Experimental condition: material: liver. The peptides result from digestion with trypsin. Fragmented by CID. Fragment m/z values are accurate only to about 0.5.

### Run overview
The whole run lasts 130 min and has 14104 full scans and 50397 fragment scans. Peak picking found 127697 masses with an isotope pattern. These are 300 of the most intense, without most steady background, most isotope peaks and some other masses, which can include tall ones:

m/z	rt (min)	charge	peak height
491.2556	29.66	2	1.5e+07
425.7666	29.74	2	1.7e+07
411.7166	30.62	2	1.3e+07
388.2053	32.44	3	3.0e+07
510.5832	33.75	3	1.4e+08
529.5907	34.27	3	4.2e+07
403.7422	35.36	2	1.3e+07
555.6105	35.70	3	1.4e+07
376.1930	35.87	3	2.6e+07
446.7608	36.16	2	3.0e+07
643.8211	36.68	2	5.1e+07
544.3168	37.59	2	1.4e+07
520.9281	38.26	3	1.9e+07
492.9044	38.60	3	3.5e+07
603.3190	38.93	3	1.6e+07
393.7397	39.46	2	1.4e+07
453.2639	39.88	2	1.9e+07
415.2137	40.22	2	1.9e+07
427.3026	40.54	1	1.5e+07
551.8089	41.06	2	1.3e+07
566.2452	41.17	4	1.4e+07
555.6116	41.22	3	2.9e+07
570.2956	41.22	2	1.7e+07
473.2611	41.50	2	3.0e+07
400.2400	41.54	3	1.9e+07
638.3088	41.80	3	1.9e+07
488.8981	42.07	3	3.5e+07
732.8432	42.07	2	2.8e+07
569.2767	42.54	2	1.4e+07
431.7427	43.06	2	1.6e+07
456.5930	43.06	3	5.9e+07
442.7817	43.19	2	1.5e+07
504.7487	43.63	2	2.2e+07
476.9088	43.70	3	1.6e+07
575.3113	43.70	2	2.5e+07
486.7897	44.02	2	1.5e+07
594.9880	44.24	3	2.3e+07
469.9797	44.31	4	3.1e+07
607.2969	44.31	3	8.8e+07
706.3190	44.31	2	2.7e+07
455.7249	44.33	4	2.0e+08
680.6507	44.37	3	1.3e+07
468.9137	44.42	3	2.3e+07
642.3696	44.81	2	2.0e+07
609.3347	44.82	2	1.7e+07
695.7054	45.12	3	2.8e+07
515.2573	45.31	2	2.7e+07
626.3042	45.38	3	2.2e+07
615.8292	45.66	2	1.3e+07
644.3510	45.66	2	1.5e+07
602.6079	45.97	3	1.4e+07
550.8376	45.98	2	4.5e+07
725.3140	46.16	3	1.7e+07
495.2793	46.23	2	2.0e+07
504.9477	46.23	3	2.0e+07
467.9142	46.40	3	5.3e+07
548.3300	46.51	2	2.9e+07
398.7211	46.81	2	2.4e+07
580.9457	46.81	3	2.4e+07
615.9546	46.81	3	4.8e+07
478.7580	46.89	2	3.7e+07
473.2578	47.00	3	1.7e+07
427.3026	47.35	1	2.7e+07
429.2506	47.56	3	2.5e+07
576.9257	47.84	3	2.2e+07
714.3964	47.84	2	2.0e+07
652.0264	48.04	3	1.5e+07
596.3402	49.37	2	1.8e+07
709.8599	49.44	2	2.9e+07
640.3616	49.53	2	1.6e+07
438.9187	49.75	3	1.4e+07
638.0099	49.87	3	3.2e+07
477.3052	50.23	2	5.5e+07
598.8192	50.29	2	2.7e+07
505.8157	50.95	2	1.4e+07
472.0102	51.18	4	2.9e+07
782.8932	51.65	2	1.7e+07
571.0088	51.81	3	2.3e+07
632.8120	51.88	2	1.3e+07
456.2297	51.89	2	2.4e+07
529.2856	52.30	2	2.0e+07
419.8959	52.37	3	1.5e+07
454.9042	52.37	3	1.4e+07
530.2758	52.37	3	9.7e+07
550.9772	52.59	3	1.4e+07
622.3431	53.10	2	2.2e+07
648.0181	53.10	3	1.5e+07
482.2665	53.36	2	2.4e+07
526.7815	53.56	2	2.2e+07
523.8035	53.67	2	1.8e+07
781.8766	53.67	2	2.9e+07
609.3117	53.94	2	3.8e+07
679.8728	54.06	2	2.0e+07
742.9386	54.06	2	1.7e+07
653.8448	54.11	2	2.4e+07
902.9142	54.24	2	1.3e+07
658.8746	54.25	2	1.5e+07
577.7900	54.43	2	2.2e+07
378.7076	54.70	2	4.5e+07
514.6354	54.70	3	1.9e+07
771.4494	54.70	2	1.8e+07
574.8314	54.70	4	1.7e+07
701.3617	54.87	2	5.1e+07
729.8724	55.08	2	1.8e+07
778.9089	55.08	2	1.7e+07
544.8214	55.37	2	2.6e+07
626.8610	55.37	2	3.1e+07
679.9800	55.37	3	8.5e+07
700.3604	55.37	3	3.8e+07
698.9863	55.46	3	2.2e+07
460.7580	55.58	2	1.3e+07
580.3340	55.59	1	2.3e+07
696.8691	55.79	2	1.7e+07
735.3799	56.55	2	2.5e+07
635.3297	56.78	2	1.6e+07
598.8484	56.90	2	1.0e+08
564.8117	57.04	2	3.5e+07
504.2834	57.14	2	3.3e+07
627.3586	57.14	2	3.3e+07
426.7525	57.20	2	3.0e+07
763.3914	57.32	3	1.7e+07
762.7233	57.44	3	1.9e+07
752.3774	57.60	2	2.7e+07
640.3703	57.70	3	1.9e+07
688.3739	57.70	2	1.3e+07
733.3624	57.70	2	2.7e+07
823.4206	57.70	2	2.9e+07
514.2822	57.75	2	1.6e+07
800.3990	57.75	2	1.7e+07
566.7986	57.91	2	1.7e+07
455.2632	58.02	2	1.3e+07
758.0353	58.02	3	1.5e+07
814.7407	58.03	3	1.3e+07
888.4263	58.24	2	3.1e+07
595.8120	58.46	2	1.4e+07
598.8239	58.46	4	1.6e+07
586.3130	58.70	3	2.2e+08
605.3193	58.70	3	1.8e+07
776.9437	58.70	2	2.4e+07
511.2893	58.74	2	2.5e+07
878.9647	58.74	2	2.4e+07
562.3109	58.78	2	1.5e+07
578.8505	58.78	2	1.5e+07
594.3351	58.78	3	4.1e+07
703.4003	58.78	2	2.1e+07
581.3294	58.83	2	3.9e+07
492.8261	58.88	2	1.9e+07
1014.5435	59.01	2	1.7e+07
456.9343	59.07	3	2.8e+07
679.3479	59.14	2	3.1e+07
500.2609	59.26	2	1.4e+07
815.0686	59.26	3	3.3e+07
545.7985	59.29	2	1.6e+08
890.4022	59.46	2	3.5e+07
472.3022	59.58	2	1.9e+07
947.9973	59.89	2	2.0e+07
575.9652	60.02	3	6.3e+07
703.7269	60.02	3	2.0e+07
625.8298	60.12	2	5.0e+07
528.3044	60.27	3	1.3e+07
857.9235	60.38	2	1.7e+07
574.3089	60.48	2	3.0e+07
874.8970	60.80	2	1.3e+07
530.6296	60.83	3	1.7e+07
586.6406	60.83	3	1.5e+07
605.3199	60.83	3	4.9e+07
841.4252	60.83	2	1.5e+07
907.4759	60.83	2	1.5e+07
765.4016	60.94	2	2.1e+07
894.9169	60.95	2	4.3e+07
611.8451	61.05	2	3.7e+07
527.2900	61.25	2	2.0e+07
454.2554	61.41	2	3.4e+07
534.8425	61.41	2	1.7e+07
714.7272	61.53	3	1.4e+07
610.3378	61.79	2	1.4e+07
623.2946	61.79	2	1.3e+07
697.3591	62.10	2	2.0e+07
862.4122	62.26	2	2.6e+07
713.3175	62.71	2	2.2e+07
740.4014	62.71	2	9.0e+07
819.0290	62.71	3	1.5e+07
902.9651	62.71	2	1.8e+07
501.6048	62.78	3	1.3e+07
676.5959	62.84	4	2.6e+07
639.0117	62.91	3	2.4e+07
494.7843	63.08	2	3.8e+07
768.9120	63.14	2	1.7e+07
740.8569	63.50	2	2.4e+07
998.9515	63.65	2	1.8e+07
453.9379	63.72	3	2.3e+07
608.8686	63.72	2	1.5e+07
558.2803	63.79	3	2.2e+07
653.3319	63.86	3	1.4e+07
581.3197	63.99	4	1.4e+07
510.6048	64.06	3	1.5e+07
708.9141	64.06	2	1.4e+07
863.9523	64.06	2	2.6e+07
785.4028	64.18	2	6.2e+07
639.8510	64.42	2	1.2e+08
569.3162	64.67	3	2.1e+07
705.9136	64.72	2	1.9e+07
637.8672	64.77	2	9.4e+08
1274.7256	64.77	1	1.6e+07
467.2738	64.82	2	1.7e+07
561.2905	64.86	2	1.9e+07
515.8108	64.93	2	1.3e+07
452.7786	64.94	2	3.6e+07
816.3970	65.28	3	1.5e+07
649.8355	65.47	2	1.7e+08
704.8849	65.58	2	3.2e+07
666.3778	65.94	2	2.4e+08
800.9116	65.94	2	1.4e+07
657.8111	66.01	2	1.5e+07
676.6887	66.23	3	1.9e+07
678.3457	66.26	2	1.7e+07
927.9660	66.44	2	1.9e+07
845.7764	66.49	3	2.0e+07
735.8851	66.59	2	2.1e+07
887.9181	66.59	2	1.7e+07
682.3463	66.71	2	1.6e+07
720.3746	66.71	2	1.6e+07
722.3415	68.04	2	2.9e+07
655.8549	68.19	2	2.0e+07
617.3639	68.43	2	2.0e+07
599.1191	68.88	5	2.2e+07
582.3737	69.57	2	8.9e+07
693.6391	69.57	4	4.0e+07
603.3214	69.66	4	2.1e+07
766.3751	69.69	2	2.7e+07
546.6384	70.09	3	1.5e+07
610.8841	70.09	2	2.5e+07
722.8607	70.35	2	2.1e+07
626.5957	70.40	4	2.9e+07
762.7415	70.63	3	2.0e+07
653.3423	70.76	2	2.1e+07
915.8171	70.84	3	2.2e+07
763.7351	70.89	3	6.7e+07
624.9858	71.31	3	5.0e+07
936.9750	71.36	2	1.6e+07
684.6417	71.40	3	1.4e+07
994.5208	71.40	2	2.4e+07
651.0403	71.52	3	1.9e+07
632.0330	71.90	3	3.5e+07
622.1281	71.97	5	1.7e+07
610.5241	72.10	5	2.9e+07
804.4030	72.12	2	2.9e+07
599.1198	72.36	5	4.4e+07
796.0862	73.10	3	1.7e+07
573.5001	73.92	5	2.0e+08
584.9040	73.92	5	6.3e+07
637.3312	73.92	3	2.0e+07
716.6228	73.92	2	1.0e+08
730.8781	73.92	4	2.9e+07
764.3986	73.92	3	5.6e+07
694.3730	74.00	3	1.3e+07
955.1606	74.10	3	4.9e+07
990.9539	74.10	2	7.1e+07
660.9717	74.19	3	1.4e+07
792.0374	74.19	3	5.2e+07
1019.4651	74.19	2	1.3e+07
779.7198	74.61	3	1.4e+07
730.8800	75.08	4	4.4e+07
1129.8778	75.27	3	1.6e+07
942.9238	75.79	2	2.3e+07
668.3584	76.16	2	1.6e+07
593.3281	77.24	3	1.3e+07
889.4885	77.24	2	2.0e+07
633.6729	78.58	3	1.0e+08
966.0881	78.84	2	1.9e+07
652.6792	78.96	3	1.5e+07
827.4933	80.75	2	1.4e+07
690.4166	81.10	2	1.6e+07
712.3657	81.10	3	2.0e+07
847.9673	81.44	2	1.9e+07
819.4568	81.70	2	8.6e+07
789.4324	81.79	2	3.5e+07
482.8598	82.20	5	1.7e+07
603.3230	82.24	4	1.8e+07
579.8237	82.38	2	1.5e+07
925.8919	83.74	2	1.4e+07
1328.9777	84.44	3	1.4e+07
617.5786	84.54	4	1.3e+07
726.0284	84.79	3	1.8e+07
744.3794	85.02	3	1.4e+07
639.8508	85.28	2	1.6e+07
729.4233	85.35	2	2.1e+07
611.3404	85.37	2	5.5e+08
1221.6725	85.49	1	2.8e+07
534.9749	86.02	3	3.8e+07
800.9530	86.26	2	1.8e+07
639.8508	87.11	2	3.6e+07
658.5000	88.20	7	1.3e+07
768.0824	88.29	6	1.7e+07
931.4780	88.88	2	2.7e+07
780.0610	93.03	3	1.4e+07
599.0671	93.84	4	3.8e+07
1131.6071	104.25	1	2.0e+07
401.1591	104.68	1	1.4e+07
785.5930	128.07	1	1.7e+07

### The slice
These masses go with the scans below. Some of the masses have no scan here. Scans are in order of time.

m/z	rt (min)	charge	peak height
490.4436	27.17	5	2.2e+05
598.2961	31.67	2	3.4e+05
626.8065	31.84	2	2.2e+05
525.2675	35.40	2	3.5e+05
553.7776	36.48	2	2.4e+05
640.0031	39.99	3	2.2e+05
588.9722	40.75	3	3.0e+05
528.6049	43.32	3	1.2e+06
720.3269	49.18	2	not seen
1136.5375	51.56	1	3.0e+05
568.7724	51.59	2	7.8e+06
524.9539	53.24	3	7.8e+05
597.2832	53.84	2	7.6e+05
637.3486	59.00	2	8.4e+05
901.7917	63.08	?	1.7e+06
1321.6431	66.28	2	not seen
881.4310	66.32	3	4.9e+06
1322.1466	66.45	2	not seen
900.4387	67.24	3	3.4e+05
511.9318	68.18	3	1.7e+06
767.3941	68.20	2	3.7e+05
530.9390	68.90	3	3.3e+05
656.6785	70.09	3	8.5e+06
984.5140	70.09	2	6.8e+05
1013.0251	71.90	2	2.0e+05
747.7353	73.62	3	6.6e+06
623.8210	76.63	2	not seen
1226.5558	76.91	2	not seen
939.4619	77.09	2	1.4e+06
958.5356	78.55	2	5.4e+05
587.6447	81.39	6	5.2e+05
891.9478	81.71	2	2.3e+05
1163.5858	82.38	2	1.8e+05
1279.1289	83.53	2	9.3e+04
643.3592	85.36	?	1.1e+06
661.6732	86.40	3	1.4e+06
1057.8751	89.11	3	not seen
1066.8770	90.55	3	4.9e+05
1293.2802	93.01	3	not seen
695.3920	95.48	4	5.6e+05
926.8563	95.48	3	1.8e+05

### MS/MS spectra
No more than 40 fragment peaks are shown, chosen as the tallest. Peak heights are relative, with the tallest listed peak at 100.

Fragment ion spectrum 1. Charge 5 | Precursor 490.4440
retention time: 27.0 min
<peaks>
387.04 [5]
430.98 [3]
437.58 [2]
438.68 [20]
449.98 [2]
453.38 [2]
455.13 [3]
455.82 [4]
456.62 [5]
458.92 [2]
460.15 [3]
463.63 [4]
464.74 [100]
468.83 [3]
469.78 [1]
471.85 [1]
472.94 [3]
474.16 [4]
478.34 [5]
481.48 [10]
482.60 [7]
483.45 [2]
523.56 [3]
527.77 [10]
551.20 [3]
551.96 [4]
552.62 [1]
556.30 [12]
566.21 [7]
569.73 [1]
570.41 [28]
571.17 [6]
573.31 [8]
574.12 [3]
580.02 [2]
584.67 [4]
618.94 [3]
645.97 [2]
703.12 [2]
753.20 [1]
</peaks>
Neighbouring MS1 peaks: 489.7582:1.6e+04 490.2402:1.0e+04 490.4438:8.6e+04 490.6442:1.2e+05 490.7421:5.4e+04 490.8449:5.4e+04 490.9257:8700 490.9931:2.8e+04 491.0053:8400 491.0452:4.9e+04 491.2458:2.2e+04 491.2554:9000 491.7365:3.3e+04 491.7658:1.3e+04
What each peak is: no assignments
Matches: unidentified

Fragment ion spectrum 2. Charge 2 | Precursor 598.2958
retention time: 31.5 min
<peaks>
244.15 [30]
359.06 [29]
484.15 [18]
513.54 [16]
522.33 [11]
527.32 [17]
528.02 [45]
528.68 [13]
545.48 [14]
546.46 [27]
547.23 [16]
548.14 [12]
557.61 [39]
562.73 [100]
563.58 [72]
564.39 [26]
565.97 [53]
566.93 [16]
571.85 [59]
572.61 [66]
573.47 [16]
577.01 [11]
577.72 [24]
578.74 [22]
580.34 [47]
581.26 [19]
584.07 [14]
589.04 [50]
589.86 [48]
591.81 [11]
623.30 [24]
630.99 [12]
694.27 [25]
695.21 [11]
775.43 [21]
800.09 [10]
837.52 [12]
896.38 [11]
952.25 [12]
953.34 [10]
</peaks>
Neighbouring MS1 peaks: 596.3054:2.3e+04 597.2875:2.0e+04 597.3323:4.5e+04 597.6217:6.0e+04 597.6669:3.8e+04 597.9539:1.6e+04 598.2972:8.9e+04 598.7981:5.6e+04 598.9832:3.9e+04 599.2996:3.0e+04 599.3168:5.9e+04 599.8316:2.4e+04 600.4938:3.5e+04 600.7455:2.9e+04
What each peak is: 244.15: y2 +PK, 359.06: y3 +D, 522.33: y4 +Y, 623.30: y5 +T, 694.27: y6 +A, 896.38: y8 +TT, 513.54: y9²⁺ +E, 837.52: b8, 952.25: b9 +D, 484.15: b5-H2O, 589.04: precursor-H2O²⁺, 695.21: y6+i
Matches:
1. GLETTATYDPK (0.99)

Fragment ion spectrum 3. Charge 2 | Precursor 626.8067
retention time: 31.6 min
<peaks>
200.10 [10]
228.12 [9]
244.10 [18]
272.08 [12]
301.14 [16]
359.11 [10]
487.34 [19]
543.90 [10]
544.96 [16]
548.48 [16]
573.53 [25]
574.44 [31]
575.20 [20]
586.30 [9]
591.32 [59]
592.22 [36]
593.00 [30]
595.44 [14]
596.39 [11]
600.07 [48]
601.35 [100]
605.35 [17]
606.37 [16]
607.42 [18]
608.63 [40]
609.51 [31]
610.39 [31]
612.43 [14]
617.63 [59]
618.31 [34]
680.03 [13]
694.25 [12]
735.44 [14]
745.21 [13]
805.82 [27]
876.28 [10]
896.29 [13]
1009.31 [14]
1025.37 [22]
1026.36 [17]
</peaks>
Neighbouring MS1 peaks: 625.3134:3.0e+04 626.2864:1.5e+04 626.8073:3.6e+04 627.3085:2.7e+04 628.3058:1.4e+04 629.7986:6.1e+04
What each peak is: 244.10: y2 +PK, 359.11: y3 +D, 694.25: y6 +ATY, 896.29: y8 +TT, 1025.37: y9 +E, 228.12: b2 +(+57.02)-GL, 1009.31: b9, 876.28: b8-H2O, 200.10: a2, 617.63: precursor-H2O²⁺, 1026.36: y9+i
Matches:
1. (+57.02)-GLETTATYDPK (0.40)
2. something unlisted (0.60)

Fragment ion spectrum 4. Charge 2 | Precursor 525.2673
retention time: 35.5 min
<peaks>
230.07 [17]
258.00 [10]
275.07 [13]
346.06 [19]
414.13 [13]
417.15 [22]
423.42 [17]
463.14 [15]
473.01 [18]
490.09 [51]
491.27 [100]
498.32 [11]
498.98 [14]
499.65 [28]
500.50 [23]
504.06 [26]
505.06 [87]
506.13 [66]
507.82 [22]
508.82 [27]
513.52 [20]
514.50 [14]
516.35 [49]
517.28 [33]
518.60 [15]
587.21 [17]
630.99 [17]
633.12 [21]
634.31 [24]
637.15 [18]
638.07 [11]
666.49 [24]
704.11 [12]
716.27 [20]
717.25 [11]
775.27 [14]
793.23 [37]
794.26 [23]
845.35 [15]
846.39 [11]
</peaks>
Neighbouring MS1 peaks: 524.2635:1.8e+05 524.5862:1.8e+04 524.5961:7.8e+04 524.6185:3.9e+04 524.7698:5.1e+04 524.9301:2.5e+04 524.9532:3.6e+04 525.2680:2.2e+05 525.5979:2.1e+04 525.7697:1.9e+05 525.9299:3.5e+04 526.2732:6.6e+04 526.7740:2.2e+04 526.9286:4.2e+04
What each peak is: 275.07: y3 +GAK, 346.06: y4 +A, 417.15: y5 +A, 587.21: y7 +AV, 716.27: y8 +E, 845.35: y9 +E, 463.14: b4, 633.12: b6 +AV, 704.11: b7 +A, 775.27: b8 +A, 258.00: y3-NH3, 717.25: y8+i
Matches:
1. GFEEAVAAGAK (0.99)

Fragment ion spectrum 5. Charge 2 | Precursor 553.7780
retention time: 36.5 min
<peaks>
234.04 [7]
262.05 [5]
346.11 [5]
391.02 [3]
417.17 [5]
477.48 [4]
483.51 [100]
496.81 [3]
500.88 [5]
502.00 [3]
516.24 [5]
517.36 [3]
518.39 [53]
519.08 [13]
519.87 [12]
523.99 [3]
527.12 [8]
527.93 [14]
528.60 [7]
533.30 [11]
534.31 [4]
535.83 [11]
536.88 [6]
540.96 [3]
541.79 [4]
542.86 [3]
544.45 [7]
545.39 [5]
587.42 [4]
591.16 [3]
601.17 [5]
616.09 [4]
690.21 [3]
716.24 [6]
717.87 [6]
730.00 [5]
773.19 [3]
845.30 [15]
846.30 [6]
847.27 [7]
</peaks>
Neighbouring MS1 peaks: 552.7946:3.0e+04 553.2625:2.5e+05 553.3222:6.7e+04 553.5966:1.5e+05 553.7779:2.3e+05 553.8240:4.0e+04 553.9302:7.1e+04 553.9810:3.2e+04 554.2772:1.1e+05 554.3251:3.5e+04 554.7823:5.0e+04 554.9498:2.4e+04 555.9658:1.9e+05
Against scan 4, this peptide measures about 57.02 Da heavier. The peaks in common include that scan's y4, y5, y7, y8 and y9. Moved by the same mass: that scan's b6 to 690.21.
What each peak is: 346.11: y4, 417.17: y5 +A, 516.24: y6 +V, 587.42: y7 +A, 716.24: y8 +E, 845.30: y9 +E, 496.81: y10²⁺ +F, 262.05: b2 +(+57.02)-GF, 391.02: b3 +E, 591.16: b5 +EA, 690.21: b6 +V, 234.04: a2, 846.30: y9+i
Matches:
1. (+57.02)-GFEEAVAAGAK (0.85)
2. something unlisted (0.15)

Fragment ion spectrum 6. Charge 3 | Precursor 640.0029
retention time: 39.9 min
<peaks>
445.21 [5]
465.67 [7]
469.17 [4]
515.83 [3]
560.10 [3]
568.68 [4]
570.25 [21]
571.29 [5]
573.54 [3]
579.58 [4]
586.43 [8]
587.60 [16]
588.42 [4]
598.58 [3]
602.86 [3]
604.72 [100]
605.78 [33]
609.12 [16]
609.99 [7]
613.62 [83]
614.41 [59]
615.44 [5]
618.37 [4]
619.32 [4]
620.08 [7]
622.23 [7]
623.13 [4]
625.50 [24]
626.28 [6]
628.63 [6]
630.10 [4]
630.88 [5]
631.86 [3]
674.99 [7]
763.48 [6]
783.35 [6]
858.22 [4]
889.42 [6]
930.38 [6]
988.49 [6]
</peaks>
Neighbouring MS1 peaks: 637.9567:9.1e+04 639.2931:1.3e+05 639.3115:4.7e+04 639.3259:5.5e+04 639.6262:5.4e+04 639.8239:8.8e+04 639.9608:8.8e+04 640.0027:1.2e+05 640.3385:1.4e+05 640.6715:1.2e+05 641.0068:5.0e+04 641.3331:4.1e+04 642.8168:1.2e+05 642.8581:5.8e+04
What each peak is: 570.25: y6, 783.35: y8 +NV, 930.38: y9 +F, 465.67: y9²⁺, 889.42: b8, 445.21: b8²⁺, 988.49: b9 +V, 625.50: b11²⁺ +FN, 674.99: b12²⁺ +V, 571.29: y6+i
Matches:
1. (+57.02)-GRVVYEAGVFNVTAGHGK (0.60)
2. something unlisted (0.40)

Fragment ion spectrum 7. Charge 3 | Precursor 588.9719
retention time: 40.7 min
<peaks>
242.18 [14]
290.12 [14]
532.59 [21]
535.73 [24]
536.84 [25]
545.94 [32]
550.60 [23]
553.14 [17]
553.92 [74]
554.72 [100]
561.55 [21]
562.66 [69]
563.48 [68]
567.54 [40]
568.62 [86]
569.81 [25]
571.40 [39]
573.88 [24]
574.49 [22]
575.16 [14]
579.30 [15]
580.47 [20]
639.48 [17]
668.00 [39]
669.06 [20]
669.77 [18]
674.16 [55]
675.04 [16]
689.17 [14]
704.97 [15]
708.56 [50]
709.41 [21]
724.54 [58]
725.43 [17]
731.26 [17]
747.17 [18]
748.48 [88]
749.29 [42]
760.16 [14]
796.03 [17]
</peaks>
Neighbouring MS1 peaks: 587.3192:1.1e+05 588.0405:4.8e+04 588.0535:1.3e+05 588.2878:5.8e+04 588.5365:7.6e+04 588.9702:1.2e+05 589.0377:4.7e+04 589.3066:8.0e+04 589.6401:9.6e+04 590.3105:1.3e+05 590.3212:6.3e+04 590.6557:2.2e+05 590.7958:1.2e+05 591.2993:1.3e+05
What each peak is: 290.12: y2 +DR, 731.26: y6, 668.00: y11²⁺, 724.54: y12²⁺ +L, 532.59: y13³⁺ +F, 575.16: b9²⁺, 639.48: b10²⁺ +E, 689.17: b11²⁺ +V, 796.03: b13²⁺ +VD
Matches:
1. (+57.02)-LFLHESIHNEVVDR (0.70)
2. something unlisted (0.30)

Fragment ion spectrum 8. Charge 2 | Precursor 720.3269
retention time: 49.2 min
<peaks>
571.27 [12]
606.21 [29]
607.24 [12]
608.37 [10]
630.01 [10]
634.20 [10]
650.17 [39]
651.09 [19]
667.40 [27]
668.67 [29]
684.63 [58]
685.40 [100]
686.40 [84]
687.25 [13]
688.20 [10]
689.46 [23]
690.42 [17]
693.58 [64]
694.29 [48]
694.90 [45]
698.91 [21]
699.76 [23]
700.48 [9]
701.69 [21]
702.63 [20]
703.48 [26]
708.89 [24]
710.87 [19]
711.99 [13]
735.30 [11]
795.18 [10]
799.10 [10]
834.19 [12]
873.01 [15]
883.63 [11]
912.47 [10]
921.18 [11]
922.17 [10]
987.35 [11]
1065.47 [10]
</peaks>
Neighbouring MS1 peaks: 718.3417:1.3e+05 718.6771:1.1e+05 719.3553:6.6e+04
What each peak is: 606.21: y6, 735.30: y7 +E, 1065.47: y10 +GSW, 834.19: b7, 607.24: y6+i
Matches:
1. (+57.02)-TSEGSWEPFASGK (0.35)
2. something unlisted (0.65)

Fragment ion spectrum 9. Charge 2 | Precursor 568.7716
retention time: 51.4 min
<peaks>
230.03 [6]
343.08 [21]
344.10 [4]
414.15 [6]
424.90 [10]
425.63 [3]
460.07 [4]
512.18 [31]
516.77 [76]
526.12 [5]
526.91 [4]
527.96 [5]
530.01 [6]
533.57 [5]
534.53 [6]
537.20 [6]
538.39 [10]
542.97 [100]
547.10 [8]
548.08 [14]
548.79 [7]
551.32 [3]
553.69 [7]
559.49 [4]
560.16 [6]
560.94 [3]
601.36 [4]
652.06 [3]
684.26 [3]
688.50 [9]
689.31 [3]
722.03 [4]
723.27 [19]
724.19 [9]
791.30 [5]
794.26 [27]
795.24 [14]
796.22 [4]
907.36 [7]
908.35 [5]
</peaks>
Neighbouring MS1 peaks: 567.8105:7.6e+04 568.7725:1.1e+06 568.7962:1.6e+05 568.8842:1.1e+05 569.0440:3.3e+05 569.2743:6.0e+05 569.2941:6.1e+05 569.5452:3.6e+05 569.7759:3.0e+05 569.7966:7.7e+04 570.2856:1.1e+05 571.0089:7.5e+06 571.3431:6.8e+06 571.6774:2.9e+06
What each peak is: 537.20: y4, 723.27: y5 +W, 794.26: y6 +A, 907.36: y7 +I, 512.18: y8²⁺ +D, 230.03: b2 +ND, 343.08: b3 +I, 414.15: b4 +A, 724.19: y5+i, 795.24: y6+i, 908.35: y7+i
Matches:
1. NDIAWNFEK (0.99)

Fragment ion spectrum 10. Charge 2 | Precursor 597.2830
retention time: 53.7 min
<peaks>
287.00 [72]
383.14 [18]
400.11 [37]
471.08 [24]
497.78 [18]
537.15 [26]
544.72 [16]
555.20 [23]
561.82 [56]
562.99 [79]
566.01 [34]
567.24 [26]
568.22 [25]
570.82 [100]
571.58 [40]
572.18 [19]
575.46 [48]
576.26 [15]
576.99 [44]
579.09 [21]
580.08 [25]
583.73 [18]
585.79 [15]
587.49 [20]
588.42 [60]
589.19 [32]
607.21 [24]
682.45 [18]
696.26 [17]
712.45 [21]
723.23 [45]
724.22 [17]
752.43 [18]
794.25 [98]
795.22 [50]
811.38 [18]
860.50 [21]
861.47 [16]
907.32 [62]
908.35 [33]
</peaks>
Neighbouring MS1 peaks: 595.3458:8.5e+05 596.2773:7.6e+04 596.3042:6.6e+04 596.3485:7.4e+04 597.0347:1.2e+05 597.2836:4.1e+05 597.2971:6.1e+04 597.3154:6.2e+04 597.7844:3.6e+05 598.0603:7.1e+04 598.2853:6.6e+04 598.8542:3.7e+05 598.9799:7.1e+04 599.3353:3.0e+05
Against scan 9, this peptide measures about 57.02 Da heavier. Shared peaks include that scan's y4, y5, y6 and y7. Shifted by that mass: that scan's b2 to 287.00, b3 to 400.11, b4 to 471.08.
What each peak is: 537.15: y4, 723.23: y5 +W, 794.25: y6 +A, 907.32: y7 +I, 287.00: b2 +(+57.02)-ND, 400.11: b3 +I, 471.08: b4 +A, 383.14: b3-NH3, 588.42: precursor-H2O²⁺, 724.22: y5+i, 795.22: y6+i, 908.35: y7+i
Matches:
1. (+57.02)-NDIAWNFEK (0.50)
2. ND(+57.02)IAWNFEK (0.15)
3. something unlisted (0.35)
These differ only in where the modification sits.

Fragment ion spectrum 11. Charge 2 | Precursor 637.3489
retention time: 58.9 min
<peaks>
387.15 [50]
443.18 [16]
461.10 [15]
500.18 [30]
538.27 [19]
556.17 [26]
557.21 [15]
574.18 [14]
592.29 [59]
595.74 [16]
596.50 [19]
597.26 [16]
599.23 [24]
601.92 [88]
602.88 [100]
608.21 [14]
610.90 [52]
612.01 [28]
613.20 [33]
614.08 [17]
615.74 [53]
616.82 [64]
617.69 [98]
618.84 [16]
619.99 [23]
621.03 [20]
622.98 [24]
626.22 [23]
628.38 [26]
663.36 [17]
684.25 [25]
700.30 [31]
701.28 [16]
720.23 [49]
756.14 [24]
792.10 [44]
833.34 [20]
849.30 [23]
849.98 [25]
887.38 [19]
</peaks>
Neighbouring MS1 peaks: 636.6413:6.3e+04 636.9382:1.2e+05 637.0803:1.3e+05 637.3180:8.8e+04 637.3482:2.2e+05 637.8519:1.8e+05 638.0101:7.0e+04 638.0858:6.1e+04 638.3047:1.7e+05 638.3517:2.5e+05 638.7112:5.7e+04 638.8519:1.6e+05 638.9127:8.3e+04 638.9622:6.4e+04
What each peak is: 387.15: y3 +PDR, 500.18: y4 +L, 613.20: y5 +L, 700.30: y6 +S, 461.10: b4, 574.18: b5 +I, 887.38: b8 +SLL, 443.18: b4-H2O, 556.17: b5-H2O, 628.38: precursor-H2O²⁺, 614.08: y5+i, 701.28: y6+i
Matches:
1. (+57.02)-FGQAISLLPDR (0.45)
2. something unlisted (0.55)

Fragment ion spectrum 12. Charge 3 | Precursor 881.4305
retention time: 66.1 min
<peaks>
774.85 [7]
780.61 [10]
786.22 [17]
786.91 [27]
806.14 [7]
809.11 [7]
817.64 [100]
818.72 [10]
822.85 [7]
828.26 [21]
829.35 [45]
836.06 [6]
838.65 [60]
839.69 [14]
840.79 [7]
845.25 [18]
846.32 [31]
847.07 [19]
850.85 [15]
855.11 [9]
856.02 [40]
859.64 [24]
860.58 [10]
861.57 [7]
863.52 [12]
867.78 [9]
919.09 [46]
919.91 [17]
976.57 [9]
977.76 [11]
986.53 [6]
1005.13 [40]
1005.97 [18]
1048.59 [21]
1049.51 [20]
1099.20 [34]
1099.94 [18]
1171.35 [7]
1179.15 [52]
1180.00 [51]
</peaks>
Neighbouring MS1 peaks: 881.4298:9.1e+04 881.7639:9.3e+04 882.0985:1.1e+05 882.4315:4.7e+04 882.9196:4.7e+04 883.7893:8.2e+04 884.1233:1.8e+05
What each peak is: 919.09: y17²⁺, 976.57: y18²⁺ +D, 1005.13: y19²⁺ +G, 1048.59: y20²⁺ +S, 1099.20: y21²⁺ +T, 1179.15: y22²⁺ +C(+57.02)
Matches:
1. WVC(+57.02)TSGDPQDLAVTDHLATSVLEK (0.90)

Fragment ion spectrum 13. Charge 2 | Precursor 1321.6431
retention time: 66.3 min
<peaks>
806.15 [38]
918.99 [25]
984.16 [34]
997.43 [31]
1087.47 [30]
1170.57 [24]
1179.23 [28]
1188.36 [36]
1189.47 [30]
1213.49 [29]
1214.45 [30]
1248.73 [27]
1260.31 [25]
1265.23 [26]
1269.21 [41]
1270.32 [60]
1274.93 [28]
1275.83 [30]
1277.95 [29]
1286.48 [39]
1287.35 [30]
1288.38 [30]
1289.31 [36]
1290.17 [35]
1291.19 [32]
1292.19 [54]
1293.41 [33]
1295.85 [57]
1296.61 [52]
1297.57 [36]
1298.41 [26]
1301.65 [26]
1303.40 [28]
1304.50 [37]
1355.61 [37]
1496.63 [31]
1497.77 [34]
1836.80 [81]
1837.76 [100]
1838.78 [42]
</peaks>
What each peak is: 997.43: y9, 1213.49: y11 +TD, 1496.63: y14 +LAV, 1836.80: y17 +PQD, 918.99: y17²⁺, 1179.23: y22²⁺, 806.15: b7, 1248.73: b23²⁺, 1497.77: y14+i, 1837.76: y17+i
Matches:
1. WVC(+57.02)TSGDPQDLAVTDHLATSVLEK (0.90)

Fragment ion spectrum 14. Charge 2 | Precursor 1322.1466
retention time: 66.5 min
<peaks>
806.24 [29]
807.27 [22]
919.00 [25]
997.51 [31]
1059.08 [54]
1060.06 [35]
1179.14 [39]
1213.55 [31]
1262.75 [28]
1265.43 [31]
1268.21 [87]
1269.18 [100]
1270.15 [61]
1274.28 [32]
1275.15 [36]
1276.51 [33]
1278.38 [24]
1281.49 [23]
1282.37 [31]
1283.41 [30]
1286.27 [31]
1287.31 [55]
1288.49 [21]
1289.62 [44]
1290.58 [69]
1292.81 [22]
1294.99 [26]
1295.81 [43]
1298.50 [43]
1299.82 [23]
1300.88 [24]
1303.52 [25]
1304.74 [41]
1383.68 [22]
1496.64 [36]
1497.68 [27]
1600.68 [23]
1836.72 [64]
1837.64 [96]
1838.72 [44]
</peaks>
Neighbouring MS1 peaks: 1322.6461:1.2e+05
What each peak is: 997.51: y9, 1213.55: y11 +TD, 1383.68: y13 +AV, 1496.64: y14 +L, 1836.72: y17 +PQD, 919.00: y17²⁺, 1179.14: y22²⁺, 806.24: b7, 1497.68: y14+i
Matches:
1. WVC(+57.02)TSGDPQDLAVTDHLATSVLEK with an M+1 precursor (0.90)

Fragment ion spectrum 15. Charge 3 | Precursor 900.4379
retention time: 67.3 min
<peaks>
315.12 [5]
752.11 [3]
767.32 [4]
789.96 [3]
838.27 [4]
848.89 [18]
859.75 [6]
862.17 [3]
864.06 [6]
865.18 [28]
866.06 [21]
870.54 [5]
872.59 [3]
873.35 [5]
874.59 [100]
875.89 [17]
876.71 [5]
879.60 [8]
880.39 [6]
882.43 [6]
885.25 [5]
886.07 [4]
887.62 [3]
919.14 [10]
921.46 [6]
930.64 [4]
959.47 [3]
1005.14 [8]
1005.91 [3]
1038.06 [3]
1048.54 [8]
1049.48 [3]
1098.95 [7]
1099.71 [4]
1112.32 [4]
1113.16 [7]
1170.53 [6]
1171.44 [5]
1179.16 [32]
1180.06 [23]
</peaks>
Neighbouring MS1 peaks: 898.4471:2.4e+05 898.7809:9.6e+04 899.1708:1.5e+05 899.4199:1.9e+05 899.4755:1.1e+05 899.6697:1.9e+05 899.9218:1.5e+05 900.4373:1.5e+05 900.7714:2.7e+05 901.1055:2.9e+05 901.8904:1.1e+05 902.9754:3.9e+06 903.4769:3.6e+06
What each peak is: 870.54: y16²⁺, 919.14: y17²⁺ +P, 1005.14: y19²⁺ +GD, 1048.54: y20²⁺ +S, 1098.95: y21²⁺ +T, 1179.16: y22²⁺ +C(+57.02), 315.12: a2
Matches:
1. (+57.02)-WVC(+57.02)TSGDPQDLAVTDHLATSVLEK (0.35)
2. something unlisted (0.65)

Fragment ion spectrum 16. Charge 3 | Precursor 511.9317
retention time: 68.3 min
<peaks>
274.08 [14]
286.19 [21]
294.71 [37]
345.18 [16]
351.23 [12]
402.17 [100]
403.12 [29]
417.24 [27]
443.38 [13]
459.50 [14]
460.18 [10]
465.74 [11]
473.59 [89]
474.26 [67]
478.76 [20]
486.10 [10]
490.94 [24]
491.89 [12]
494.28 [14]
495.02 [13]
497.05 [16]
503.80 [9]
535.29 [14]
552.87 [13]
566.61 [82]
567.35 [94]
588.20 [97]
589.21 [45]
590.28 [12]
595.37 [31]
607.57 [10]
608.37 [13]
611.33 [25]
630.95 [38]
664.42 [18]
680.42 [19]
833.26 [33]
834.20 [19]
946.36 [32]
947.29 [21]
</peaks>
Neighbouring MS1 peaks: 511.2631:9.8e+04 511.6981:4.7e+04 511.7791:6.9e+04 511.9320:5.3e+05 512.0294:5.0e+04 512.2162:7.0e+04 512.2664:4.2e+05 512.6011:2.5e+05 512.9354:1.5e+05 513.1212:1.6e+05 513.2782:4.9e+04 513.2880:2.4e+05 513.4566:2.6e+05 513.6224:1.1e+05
What each peak is: 274.08: y2 +VR, 345.18: y3 +A, 402.17: y4 +G, 588.20: y5 +W, 294.71: y5²⁺, 351.23: y6²⁺ +I, 486.10: b4, 833.26: b7 +FEA, 417.24: b7²⁺, 946.36: b8 +I, 473.59: b8²⁺, 566.61: b9²⁺ +W, 595.37: b10²⁺ +G, 630.95: b11²⁺ +A, 680.42: b12²⁺ or y12-H2O²⁺, 403.12: y4+i, 589.21: y5+i, 834.20: b7+i, 947.29: b8+i
Matches:
1. RDVDFEAIWGAVR (0.99)

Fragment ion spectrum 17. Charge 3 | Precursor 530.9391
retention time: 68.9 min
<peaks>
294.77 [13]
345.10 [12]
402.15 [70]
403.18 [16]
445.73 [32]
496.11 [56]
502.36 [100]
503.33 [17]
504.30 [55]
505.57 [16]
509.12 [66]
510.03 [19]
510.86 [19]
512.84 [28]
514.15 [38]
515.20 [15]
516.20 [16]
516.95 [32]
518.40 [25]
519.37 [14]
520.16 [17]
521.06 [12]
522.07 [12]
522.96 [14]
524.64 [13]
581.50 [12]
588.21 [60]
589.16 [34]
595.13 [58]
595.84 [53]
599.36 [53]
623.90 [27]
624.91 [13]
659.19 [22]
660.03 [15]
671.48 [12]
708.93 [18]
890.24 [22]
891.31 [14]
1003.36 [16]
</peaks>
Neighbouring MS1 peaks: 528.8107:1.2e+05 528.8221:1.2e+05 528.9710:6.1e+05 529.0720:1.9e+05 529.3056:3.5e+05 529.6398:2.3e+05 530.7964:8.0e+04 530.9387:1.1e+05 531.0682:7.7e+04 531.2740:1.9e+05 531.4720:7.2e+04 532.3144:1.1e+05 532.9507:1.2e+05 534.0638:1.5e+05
Compared with scan 16, the neutral mass is about 57.02 Da heavier. The peaks in common include scan 16's y3, y4, y5 and y5²⁺. Shifted by that mass, divided by the ion's charge: scan 16's b7 to 890.24, b7²⁺ to 445.73, b8 to 1003.36, b8²⁺ to 502.36, b9²⁺ to 595.13.
What each peak is: 345.10: y3 +AVR, 402.15: y4 +G, 588.21: y5 +W, 294.77: y5²⁺, 524.64: y9²⁺, 890.24: b7, 445.73: b7²⁺, 1003.36: b8 +I, 502.36: b8²⁺, 595.13: b9²⁺ +W, 623.90: b10²⁺ +G, 659.19: b11²⁺ +A, 708.93: b12²⁺ +V, 403.18: y4+i, 891.31: b7+i
Matches:
1. (+57.02)-RDVDFEAIWGAVR (0.55)
2. RDVD(+57.02)FEAIWGAVR (0.05)
3. RD(+57.02)VDFEAIWGAVR (0.05)
4. something unlisted (0.35)
These differ only in where the modification sits.

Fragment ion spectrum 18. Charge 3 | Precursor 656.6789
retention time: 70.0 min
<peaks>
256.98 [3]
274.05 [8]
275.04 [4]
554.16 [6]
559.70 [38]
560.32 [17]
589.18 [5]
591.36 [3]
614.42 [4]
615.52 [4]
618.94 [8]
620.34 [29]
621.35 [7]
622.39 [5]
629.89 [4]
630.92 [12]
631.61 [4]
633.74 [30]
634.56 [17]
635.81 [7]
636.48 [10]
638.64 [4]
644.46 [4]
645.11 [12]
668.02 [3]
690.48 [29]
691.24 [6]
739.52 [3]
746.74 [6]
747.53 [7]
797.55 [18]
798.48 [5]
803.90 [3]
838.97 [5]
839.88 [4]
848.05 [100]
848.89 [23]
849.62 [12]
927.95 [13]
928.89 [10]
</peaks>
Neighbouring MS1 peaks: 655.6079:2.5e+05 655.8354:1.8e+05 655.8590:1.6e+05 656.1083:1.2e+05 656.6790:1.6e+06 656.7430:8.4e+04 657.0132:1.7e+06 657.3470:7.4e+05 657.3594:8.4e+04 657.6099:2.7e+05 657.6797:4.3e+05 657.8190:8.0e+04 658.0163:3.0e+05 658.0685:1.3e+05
What each peak is: 633.74: y11²⁺, 690.48: y12²⁺ +I, 797.55: y14²⁺ +TL, 848.05: y15²⁺ +T, 927.95: y16²⁺ +C(+57.02), 618.94: y16³⁺, 274.05: b2 +IC(+57.02), 589.18: b5 +TTL, 559.70: y15-H2O³⁺
Matches:
1. IC(+57.02)TTLIGLEEHLNALDR (0.99)

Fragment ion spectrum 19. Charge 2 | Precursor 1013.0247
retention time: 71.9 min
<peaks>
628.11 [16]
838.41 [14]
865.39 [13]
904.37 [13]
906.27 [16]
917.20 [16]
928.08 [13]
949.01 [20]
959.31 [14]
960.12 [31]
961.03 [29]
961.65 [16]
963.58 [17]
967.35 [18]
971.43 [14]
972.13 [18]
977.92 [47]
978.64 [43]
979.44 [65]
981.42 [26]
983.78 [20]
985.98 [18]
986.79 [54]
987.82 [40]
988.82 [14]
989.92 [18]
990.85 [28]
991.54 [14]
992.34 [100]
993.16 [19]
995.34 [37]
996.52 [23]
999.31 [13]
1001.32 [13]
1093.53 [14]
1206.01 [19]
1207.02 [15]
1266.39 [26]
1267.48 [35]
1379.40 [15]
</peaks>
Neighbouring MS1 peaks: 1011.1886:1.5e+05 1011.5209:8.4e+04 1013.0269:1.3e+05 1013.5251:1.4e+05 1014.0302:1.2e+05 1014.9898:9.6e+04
What each peak is: 838.41: y7, 967.35: y8 +E, 928.08: y16²⁺
Matches:
1. (+57.02)-IC(+57.02)TTLIGLEEHLNALDR (0.35)
2. something unlisted (0.65)

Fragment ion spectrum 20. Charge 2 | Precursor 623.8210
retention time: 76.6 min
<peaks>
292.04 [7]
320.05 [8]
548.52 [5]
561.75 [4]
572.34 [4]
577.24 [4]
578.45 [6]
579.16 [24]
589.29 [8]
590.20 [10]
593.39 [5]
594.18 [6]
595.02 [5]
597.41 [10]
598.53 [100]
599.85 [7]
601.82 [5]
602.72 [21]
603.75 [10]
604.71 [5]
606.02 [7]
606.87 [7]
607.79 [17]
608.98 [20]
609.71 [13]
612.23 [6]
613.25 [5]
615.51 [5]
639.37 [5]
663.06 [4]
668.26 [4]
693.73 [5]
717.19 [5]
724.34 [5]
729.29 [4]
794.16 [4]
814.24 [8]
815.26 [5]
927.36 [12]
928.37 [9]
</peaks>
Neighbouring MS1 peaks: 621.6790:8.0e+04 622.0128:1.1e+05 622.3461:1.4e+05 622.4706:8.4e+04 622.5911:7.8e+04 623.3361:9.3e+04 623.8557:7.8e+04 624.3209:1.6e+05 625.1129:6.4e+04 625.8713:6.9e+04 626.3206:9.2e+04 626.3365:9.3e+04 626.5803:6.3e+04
What each peak is: 814.24: y6, 927.36: y7 +I, 320.05: b2 +(+57.02)-DF, 292.04: a2, 815.26: y6+i, 928.37: y7+i
Matches:
1. (+57.02)-DFIDYYLIK (0.35)
2. something unlisted (0.65)

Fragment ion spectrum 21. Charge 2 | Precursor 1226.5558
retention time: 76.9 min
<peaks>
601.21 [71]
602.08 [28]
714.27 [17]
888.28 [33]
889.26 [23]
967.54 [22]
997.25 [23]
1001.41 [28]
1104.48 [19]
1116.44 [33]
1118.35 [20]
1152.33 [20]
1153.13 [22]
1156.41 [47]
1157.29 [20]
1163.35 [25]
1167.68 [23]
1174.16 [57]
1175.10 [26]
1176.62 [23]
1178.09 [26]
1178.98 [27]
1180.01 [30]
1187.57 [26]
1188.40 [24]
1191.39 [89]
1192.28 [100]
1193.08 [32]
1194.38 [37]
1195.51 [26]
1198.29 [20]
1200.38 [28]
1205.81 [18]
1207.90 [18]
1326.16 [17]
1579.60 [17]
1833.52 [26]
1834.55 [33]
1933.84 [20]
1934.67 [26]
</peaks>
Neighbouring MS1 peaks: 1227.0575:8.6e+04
What each peak is: 601.21: y5, 714.27: y6 +L, 888.28: y8 +SS, 1001.41: y9 +L, 1116.44: y10 +D, 1187.57: y11 +A, 1933.84: y17, 967.54: y17²⁺, 1104.48: y20²⁺ +SAD, 1152.33: b10, 602.08: y5+i, 889.26: y8+i, 1188.40: y11+i, 1934.67: y17+i
Matches:
1. (+57.02)-GMSADPEEYDLADLSSLPEIDK (0.30)
2. something unlisted (0.70)

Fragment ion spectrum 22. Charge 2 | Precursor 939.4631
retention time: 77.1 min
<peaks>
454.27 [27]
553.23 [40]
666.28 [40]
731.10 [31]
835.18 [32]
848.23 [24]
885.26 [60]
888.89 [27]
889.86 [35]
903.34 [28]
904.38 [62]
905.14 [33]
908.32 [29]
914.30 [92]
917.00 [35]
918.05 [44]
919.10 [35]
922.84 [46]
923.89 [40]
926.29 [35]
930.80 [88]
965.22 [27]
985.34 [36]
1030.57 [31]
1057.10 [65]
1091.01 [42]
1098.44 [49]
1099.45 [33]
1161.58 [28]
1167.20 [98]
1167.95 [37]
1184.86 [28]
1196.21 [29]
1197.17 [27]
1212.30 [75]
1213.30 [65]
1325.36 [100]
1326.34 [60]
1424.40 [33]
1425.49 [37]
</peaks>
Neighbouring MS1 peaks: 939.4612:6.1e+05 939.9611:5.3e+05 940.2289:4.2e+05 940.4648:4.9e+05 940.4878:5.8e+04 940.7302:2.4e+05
What each peak is: 848.23: y6, 1098.44: y8 +YS, 1212.30: y9 +N, 1325.36: y10 +L, 1424.40: y11 +V, 889.86: y15²⁺, 454.27: b5, 553.23: b6 +V, 666.28: b7 +L, 1030.57: b10 +NYS, 1099.45: y8+i, 1213.30: y9+i, 1326.34: y10+i, 1425.49: y11+i
Matches:
1. VAGLLVLNYSNDYNHW (0.90)

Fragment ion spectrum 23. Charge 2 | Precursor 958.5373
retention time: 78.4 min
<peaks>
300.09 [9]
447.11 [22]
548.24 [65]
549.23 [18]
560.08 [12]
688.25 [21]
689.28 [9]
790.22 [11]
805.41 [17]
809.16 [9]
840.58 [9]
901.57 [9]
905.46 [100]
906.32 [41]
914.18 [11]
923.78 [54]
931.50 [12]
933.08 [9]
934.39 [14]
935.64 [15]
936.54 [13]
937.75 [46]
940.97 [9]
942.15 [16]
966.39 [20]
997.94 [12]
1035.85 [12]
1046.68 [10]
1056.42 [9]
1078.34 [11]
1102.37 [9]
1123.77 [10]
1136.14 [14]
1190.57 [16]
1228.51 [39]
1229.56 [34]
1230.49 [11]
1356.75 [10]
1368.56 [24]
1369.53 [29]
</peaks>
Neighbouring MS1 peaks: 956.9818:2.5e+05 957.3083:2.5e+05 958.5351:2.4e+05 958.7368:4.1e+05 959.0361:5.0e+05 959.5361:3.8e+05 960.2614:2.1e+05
What each peak is: 548.24: y4, 805.41: y7 +SGI, 1228.51: y11, 1356.75: y12 +Q, 809.16: y14²⁺ +FI, 300.09: b2 +(+57.02)-LE, 447.11: b3 +F, 560.08: b4 +I, 688.25: b5 +Q, 1368.56: b12, 549.23: y4+i, 689.28: b5+i, 1229.56: y11+i
Matches:
1. (+57.02)-LEFIQPNVISGIPIYR (0.40)
2. something unlisted (0.60)

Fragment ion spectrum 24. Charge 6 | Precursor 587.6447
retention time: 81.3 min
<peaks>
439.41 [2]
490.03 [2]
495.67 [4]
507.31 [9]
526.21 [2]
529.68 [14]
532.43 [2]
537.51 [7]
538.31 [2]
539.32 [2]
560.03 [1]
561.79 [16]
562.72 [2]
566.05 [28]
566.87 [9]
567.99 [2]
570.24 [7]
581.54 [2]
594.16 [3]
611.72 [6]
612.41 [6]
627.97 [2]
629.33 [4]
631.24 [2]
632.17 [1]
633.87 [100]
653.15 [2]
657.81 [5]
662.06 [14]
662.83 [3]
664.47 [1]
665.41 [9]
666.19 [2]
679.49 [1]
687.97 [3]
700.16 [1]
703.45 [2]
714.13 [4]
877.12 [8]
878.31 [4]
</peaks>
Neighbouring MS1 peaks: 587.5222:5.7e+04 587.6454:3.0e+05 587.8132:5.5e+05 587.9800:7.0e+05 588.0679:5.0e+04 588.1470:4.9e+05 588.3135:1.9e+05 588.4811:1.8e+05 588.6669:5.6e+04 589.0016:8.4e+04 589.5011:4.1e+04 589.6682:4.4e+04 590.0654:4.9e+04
What each peak is: 627.97: y11²⁺
Matches:
1. LPC(+57.02)VEDYLSAILNRVC(+57.02)LLHEKTPVSEHVTK (0.60)
2. something unlisted (0.40)

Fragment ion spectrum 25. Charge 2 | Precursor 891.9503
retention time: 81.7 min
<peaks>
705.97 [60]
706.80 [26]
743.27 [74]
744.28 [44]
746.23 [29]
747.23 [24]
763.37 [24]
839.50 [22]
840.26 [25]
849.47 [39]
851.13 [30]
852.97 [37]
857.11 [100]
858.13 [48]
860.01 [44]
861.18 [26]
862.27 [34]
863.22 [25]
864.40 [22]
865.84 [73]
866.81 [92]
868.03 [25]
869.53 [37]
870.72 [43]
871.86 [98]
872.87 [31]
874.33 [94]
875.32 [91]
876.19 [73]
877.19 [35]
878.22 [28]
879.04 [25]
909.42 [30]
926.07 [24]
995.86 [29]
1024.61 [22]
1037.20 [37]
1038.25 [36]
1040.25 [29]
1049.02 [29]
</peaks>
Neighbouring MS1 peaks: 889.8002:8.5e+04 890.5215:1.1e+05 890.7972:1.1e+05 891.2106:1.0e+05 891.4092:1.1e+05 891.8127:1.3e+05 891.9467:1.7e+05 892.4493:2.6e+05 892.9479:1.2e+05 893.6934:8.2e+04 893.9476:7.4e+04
What each peak is: 743.27: y7, 874.33: y8 +M, 1037.20: y9 +Y, 705.97: y12²⁺ +PYL, 763.37: y13²⁺ +D, 746.23: b7, 909.42: b8 +Y, 1040.25: b9 +M, 744.28: y7+i
Matches:
1. GSIDPYLYMPFGIGPR (0.90)

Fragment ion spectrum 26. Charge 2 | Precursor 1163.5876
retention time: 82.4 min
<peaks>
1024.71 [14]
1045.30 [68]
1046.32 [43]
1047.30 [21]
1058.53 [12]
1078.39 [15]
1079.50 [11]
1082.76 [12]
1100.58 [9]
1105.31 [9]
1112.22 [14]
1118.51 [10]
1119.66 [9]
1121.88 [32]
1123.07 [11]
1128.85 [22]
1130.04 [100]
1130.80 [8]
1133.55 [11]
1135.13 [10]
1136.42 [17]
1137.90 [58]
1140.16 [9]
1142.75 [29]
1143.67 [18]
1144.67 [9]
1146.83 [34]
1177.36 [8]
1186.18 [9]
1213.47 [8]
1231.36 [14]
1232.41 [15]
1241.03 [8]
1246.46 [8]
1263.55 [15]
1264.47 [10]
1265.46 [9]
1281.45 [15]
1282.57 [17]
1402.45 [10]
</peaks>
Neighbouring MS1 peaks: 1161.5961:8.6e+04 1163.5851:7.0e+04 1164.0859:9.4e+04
What each peak is: 1045.30: y9, 1231.36: y11 +SV, 1135.13: y21²⁺, 1281.45: b13, 1263.55: b13-H2O, 1078.39: b11-NH3 or y20²⁺, 1046.32: y9+i
Matches:
1. GLWGLVNNAGISVPSGPNEWMK (0.60)
2. something unlisted (0.40)

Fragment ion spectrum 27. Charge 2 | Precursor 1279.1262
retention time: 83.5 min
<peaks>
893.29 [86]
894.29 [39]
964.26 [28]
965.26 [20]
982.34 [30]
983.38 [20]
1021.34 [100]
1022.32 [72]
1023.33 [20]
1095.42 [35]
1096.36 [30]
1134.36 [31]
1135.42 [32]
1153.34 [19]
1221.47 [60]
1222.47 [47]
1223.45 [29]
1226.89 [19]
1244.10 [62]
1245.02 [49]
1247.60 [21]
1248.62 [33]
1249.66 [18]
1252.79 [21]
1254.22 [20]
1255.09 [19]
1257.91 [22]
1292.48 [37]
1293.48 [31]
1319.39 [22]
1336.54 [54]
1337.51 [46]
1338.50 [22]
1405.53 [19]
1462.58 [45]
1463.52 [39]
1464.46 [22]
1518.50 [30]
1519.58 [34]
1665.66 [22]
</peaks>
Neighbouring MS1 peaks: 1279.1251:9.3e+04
What each peak is: 893.29: y7, 1021.34: y9 +GA, 1221.47: y11 +SL, 1292.48: y12 +A, 1462.58: y14 +GL, 982.34: b8, 1095.42: b9 +I, 1336.54: b12 +GLA, 1135.42: b10-NH3, 1519.58: b14-NH3, 964.26: b8-H2O or y8, 1134.36: y10 or b10-H2O, 1405.53: y13 or b13-H2O, 894.29: y7+i, 983.38: b8+i, 1022.32: y9+i, 1096.36: b9+i, 1222.47: y11+i, 1293.48: y12+i, 1337.51: b12+i, 1463.52: y14+i
Matches:
1. (+57.02)-SFAQFSQEIGLASLGAPDEYIEK (0.25)
2. SFAQFSQE(+57.02)IGLASLGAPDEYIEK (0.05)
3. something unlisted (0.70)
These differ only in where the modification sits.

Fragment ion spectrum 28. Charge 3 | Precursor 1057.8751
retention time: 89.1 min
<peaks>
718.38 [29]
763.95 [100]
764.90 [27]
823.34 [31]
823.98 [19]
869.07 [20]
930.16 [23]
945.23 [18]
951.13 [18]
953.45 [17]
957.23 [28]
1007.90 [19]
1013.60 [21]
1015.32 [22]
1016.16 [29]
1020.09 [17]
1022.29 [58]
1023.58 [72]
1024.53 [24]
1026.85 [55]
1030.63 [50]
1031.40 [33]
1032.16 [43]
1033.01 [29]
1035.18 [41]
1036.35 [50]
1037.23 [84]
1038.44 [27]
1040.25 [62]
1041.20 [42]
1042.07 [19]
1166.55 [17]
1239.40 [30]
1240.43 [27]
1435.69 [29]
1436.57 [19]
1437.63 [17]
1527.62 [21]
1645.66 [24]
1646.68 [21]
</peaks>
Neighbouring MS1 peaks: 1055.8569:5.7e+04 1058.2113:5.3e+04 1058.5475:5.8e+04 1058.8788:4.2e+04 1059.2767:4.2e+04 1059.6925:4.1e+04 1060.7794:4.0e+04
What each peak is: 1239.40: y11, 1435.69: y13 +PV, 718.38: y13²⁺, 1645.66: y15 +PI, 823.34: y15²⁺, 1007.90: y19²⁺, 763.95: b14²⁺, 869.07: b16²⁺ +PI, 1015.32: b19²⁺ +PVP, 1040.25: b9-H2O, 930.16: b8 or y17²⁺, 1041.20: b9-H2O+i, 1240.43: y11+i, 1436.57: y13+i, 1646.68: y15+i
Matches:
1. (+57.02)-YAHMVDVGQVGVNVPIPVPLPMFSFTGSR (0.25)
2. something unlisted (0.75)

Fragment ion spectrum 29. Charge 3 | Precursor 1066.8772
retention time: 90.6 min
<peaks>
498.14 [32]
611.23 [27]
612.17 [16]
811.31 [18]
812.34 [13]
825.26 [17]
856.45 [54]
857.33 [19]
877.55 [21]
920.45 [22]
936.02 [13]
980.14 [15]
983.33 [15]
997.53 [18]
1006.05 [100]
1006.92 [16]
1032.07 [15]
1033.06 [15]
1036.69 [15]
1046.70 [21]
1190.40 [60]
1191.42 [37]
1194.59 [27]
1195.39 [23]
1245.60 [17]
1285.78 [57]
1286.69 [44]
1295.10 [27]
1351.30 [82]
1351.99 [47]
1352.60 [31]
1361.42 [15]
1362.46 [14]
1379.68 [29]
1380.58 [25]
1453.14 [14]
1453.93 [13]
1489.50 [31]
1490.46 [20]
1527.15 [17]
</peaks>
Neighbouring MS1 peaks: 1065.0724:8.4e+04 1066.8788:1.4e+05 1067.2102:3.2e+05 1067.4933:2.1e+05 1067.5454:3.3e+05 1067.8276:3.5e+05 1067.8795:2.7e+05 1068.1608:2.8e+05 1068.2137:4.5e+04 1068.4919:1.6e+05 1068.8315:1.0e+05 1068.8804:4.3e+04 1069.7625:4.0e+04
What each peak is: 498.14: y4, 811.31: y7 +TVI, 936.02: b19²⁺, 1194.59: b24²⁺, 1245.60: b25²⁺ +T, 1351.30: b27²⁺ +VI, 1379.68: b28²⁺ +G, 1453.14: b29²⁺ +F, 1527.15: b30²⁺ +F, 877.55: b18-H2O²⁺, 611.23: y5 or b6, 1285.78: b26-H2O²⁺ or y25-H2O²⁺, 1295.10: y25²⁺ or b26²⁺
Matches:
1. (+57.02)-RTGPAATTLSDTAAAESLVDSSEVTVIGFFK (0.30)
2. something unlisted (0.70)

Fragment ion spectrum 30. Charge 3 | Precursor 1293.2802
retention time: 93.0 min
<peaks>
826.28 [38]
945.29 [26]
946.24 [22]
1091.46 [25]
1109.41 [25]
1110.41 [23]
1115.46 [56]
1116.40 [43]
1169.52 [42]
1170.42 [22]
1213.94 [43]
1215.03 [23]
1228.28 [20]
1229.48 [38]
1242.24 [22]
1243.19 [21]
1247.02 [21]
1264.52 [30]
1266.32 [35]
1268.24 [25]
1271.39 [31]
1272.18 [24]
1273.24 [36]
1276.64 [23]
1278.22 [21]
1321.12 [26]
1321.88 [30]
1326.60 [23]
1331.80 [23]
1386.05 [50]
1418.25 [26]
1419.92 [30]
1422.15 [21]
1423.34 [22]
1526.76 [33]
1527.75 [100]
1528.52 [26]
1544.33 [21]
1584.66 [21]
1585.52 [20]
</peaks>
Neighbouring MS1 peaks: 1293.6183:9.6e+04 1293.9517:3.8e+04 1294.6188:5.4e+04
What each peak is: 945.29: y7, 1115.46: y9 +GL, 1228.28: y10 +L, 1584.66: y14, 1213.94: y23²⁺, 1271.39: y24²⁺ +D, 1526.76: y29²⁺, 826.28: b7, 1109.41: b10 +PSV, 1091.46: b10-H2O, 1116.40: y9+i, 1585.52: y14+i
Matches:
1. QVQDLELPSVEVDPC(+57.02)GDAQAAAEGAVLGLYEYDDLK (0.60)
2. something unlisted (0.40)

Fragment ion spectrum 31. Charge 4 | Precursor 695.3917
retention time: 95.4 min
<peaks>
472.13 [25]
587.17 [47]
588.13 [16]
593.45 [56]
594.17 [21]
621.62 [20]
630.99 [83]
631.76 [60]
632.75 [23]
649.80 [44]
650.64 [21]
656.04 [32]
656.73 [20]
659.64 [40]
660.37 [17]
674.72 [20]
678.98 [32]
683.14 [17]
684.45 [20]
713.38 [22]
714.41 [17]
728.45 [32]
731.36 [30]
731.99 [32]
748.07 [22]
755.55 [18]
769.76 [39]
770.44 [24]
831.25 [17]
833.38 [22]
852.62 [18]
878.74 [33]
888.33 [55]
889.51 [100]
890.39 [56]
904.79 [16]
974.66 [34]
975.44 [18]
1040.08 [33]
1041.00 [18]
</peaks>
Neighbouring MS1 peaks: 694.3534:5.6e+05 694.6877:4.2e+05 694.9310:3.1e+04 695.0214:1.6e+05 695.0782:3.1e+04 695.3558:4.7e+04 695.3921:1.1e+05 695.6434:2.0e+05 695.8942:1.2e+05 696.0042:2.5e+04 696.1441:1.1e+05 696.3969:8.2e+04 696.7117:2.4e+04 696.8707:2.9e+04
What each peak is: 472.13: y4, 587.17: y5 +D, 831.25: y7 +ML, 888.33: y8 +G, 649.80: y12²⁺, 684.45: b12²⁺, 889.51: b16²⁺, 593.45: b16³⁺, 630.99: b17³⁺ +L, 974.66: b18²⁺ +G, 1040.08: b19²⁺ +M, 588.13: y5+i
Matches:
1. LPFPIIDDKGRDLAILLGMLDPVEK (0.90)

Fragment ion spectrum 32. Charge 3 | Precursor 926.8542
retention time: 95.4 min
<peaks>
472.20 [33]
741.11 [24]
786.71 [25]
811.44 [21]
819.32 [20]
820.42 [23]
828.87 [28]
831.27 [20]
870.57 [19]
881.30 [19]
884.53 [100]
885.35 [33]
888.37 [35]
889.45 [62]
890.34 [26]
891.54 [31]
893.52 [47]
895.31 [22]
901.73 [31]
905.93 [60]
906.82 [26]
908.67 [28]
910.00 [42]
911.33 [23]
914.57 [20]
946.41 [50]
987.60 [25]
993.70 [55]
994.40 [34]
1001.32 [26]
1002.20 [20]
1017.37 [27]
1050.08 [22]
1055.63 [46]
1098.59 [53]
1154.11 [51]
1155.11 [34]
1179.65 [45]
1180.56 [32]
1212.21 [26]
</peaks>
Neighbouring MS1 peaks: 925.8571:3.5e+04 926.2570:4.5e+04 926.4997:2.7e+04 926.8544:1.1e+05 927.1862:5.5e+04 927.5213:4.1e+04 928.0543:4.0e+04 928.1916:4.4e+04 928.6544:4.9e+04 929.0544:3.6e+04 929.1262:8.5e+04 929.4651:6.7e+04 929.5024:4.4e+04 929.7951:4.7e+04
Same neutral mass as scan 31, in a different charge state and at about the same time. Recurring here: scan 31's y4, y7 and y8.
What each peak is: 472.20: y4, 831.27: y7 +MLD, 888.37: y8 +G, 1001.32: y9 +L, 870.57: y16²⁺, 911.33: b8, 741.11: b13²⁺, 946.41: b17²⁺, 1154.11: b21²⁺, 889.45: b16²⁺ or y24³⁺, 1002.20: y9+i
Matches:
1. LPFPIIDDKGRDLAILLGMLDPVEK (0.90)

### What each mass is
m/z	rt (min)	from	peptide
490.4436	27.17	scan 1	unknown
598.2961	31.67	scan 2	GLETTATYDPK
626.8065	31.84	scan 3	(+57.02)-GLETTATYDPK (only a guess)
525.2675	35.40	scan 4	GFEEAVAAGAK
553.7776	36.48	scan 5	(+57.02)-GFEEAVAAGAK
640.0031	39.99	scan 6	(+57.02)-GRVVYEAGVFNVTAGHGK (uncertain)
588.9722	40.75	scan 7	(+57.02)-LFLHESIHNEVVDR (uncertain)
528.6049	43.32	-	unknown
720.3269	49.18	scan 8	(+57.02)-TSEGSWEPFASGK (only a guess)
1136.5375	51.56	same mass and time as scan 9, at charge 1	NDIAWNFEK
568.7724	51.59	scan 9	NDIAWNFEK
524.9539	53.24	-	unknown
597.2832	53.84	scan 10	(+57.02)-NDIAWNFEK (uncertain)
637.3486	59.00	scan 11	(+57.02)-FGQAISLLPDR (only a guess)
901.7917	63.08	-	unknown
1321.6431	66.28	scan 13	WVC(+57.02)TSGDPQDLAVTDHLATSVLEK
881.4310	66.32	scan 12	WVC(+57.02)TSGDPQDLAVTDHLATSVLEK
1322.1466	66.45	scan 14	WVC(+57.02)TSGDPQDLAVTDHLATSVLEK with an M+1 precursor
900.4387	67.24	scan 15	(+57.02)-WVC(+57.02)TSGDPQDLAVTDHLATSVLEK (only a guess)
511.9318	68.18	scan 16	RDVDFEAIWGAVR
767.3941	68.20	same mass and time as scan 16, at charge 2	RDVDFEAIWGAVR
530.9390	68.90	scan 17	(+57.02)-RDVDFEAIWGAVR (uncertain)
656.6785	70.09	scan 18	IC(+57.02)TTLIGLEEHLNALDR
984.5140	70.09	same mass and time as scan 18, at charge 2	IC(+57.02)TTLIGLEEHLNALDR
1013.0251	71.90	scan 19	(+57.02)-IC(+57.02)TTLIGLEEHLNALDR (only a guess)
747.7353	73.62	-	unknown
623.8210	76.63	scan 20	(+57.02)-DFIDYYLIK (only a guess)
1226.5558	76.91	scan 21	(+57.02)-GMSADPEEYDLADLSSLPEIDK (only a guess)
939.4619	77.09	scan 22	VAGLLVLNYSNDYNHW
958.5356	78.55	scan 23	(+57.02)-LEFIQPNVISGIPIYR (only a guess)
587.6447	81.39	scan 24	LPC(+57.02)VEDYLSAILNRVC(+57.02)LLHEKTPVSEHVTK (uncertain)
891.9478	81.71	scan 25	GSIDPYLYMPFGIGPR
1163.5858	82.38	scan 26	GLWGLVNNAGISVPSGPNEWMK (uncertain)
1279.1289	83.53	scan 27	(+57.02)-SFAQFSQEIGLASLGAPDEYIEK (only a guess)
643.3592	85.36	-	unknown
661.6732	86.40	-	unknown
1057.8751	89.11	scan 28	(+57.02)-YAHMVDVGQVGVNVPIPVPLPMFSFTGSR (only a guess)
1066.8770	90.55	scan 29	(+57.02)-RTGPAATTLSDTAAAESLVDSSEVTVIGFFK (only a guess)
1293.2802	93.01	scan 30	QVQDLELPSVEVDPC(+57.02)GDAQAAAEGAVLGLYEYDDLK (uncertain)
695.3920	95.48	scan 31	LPFPIIDDKGRDLAILLGMLDPVEK
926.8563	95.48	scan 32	LPFPIIDDKGRDLAILLGMLDPVEK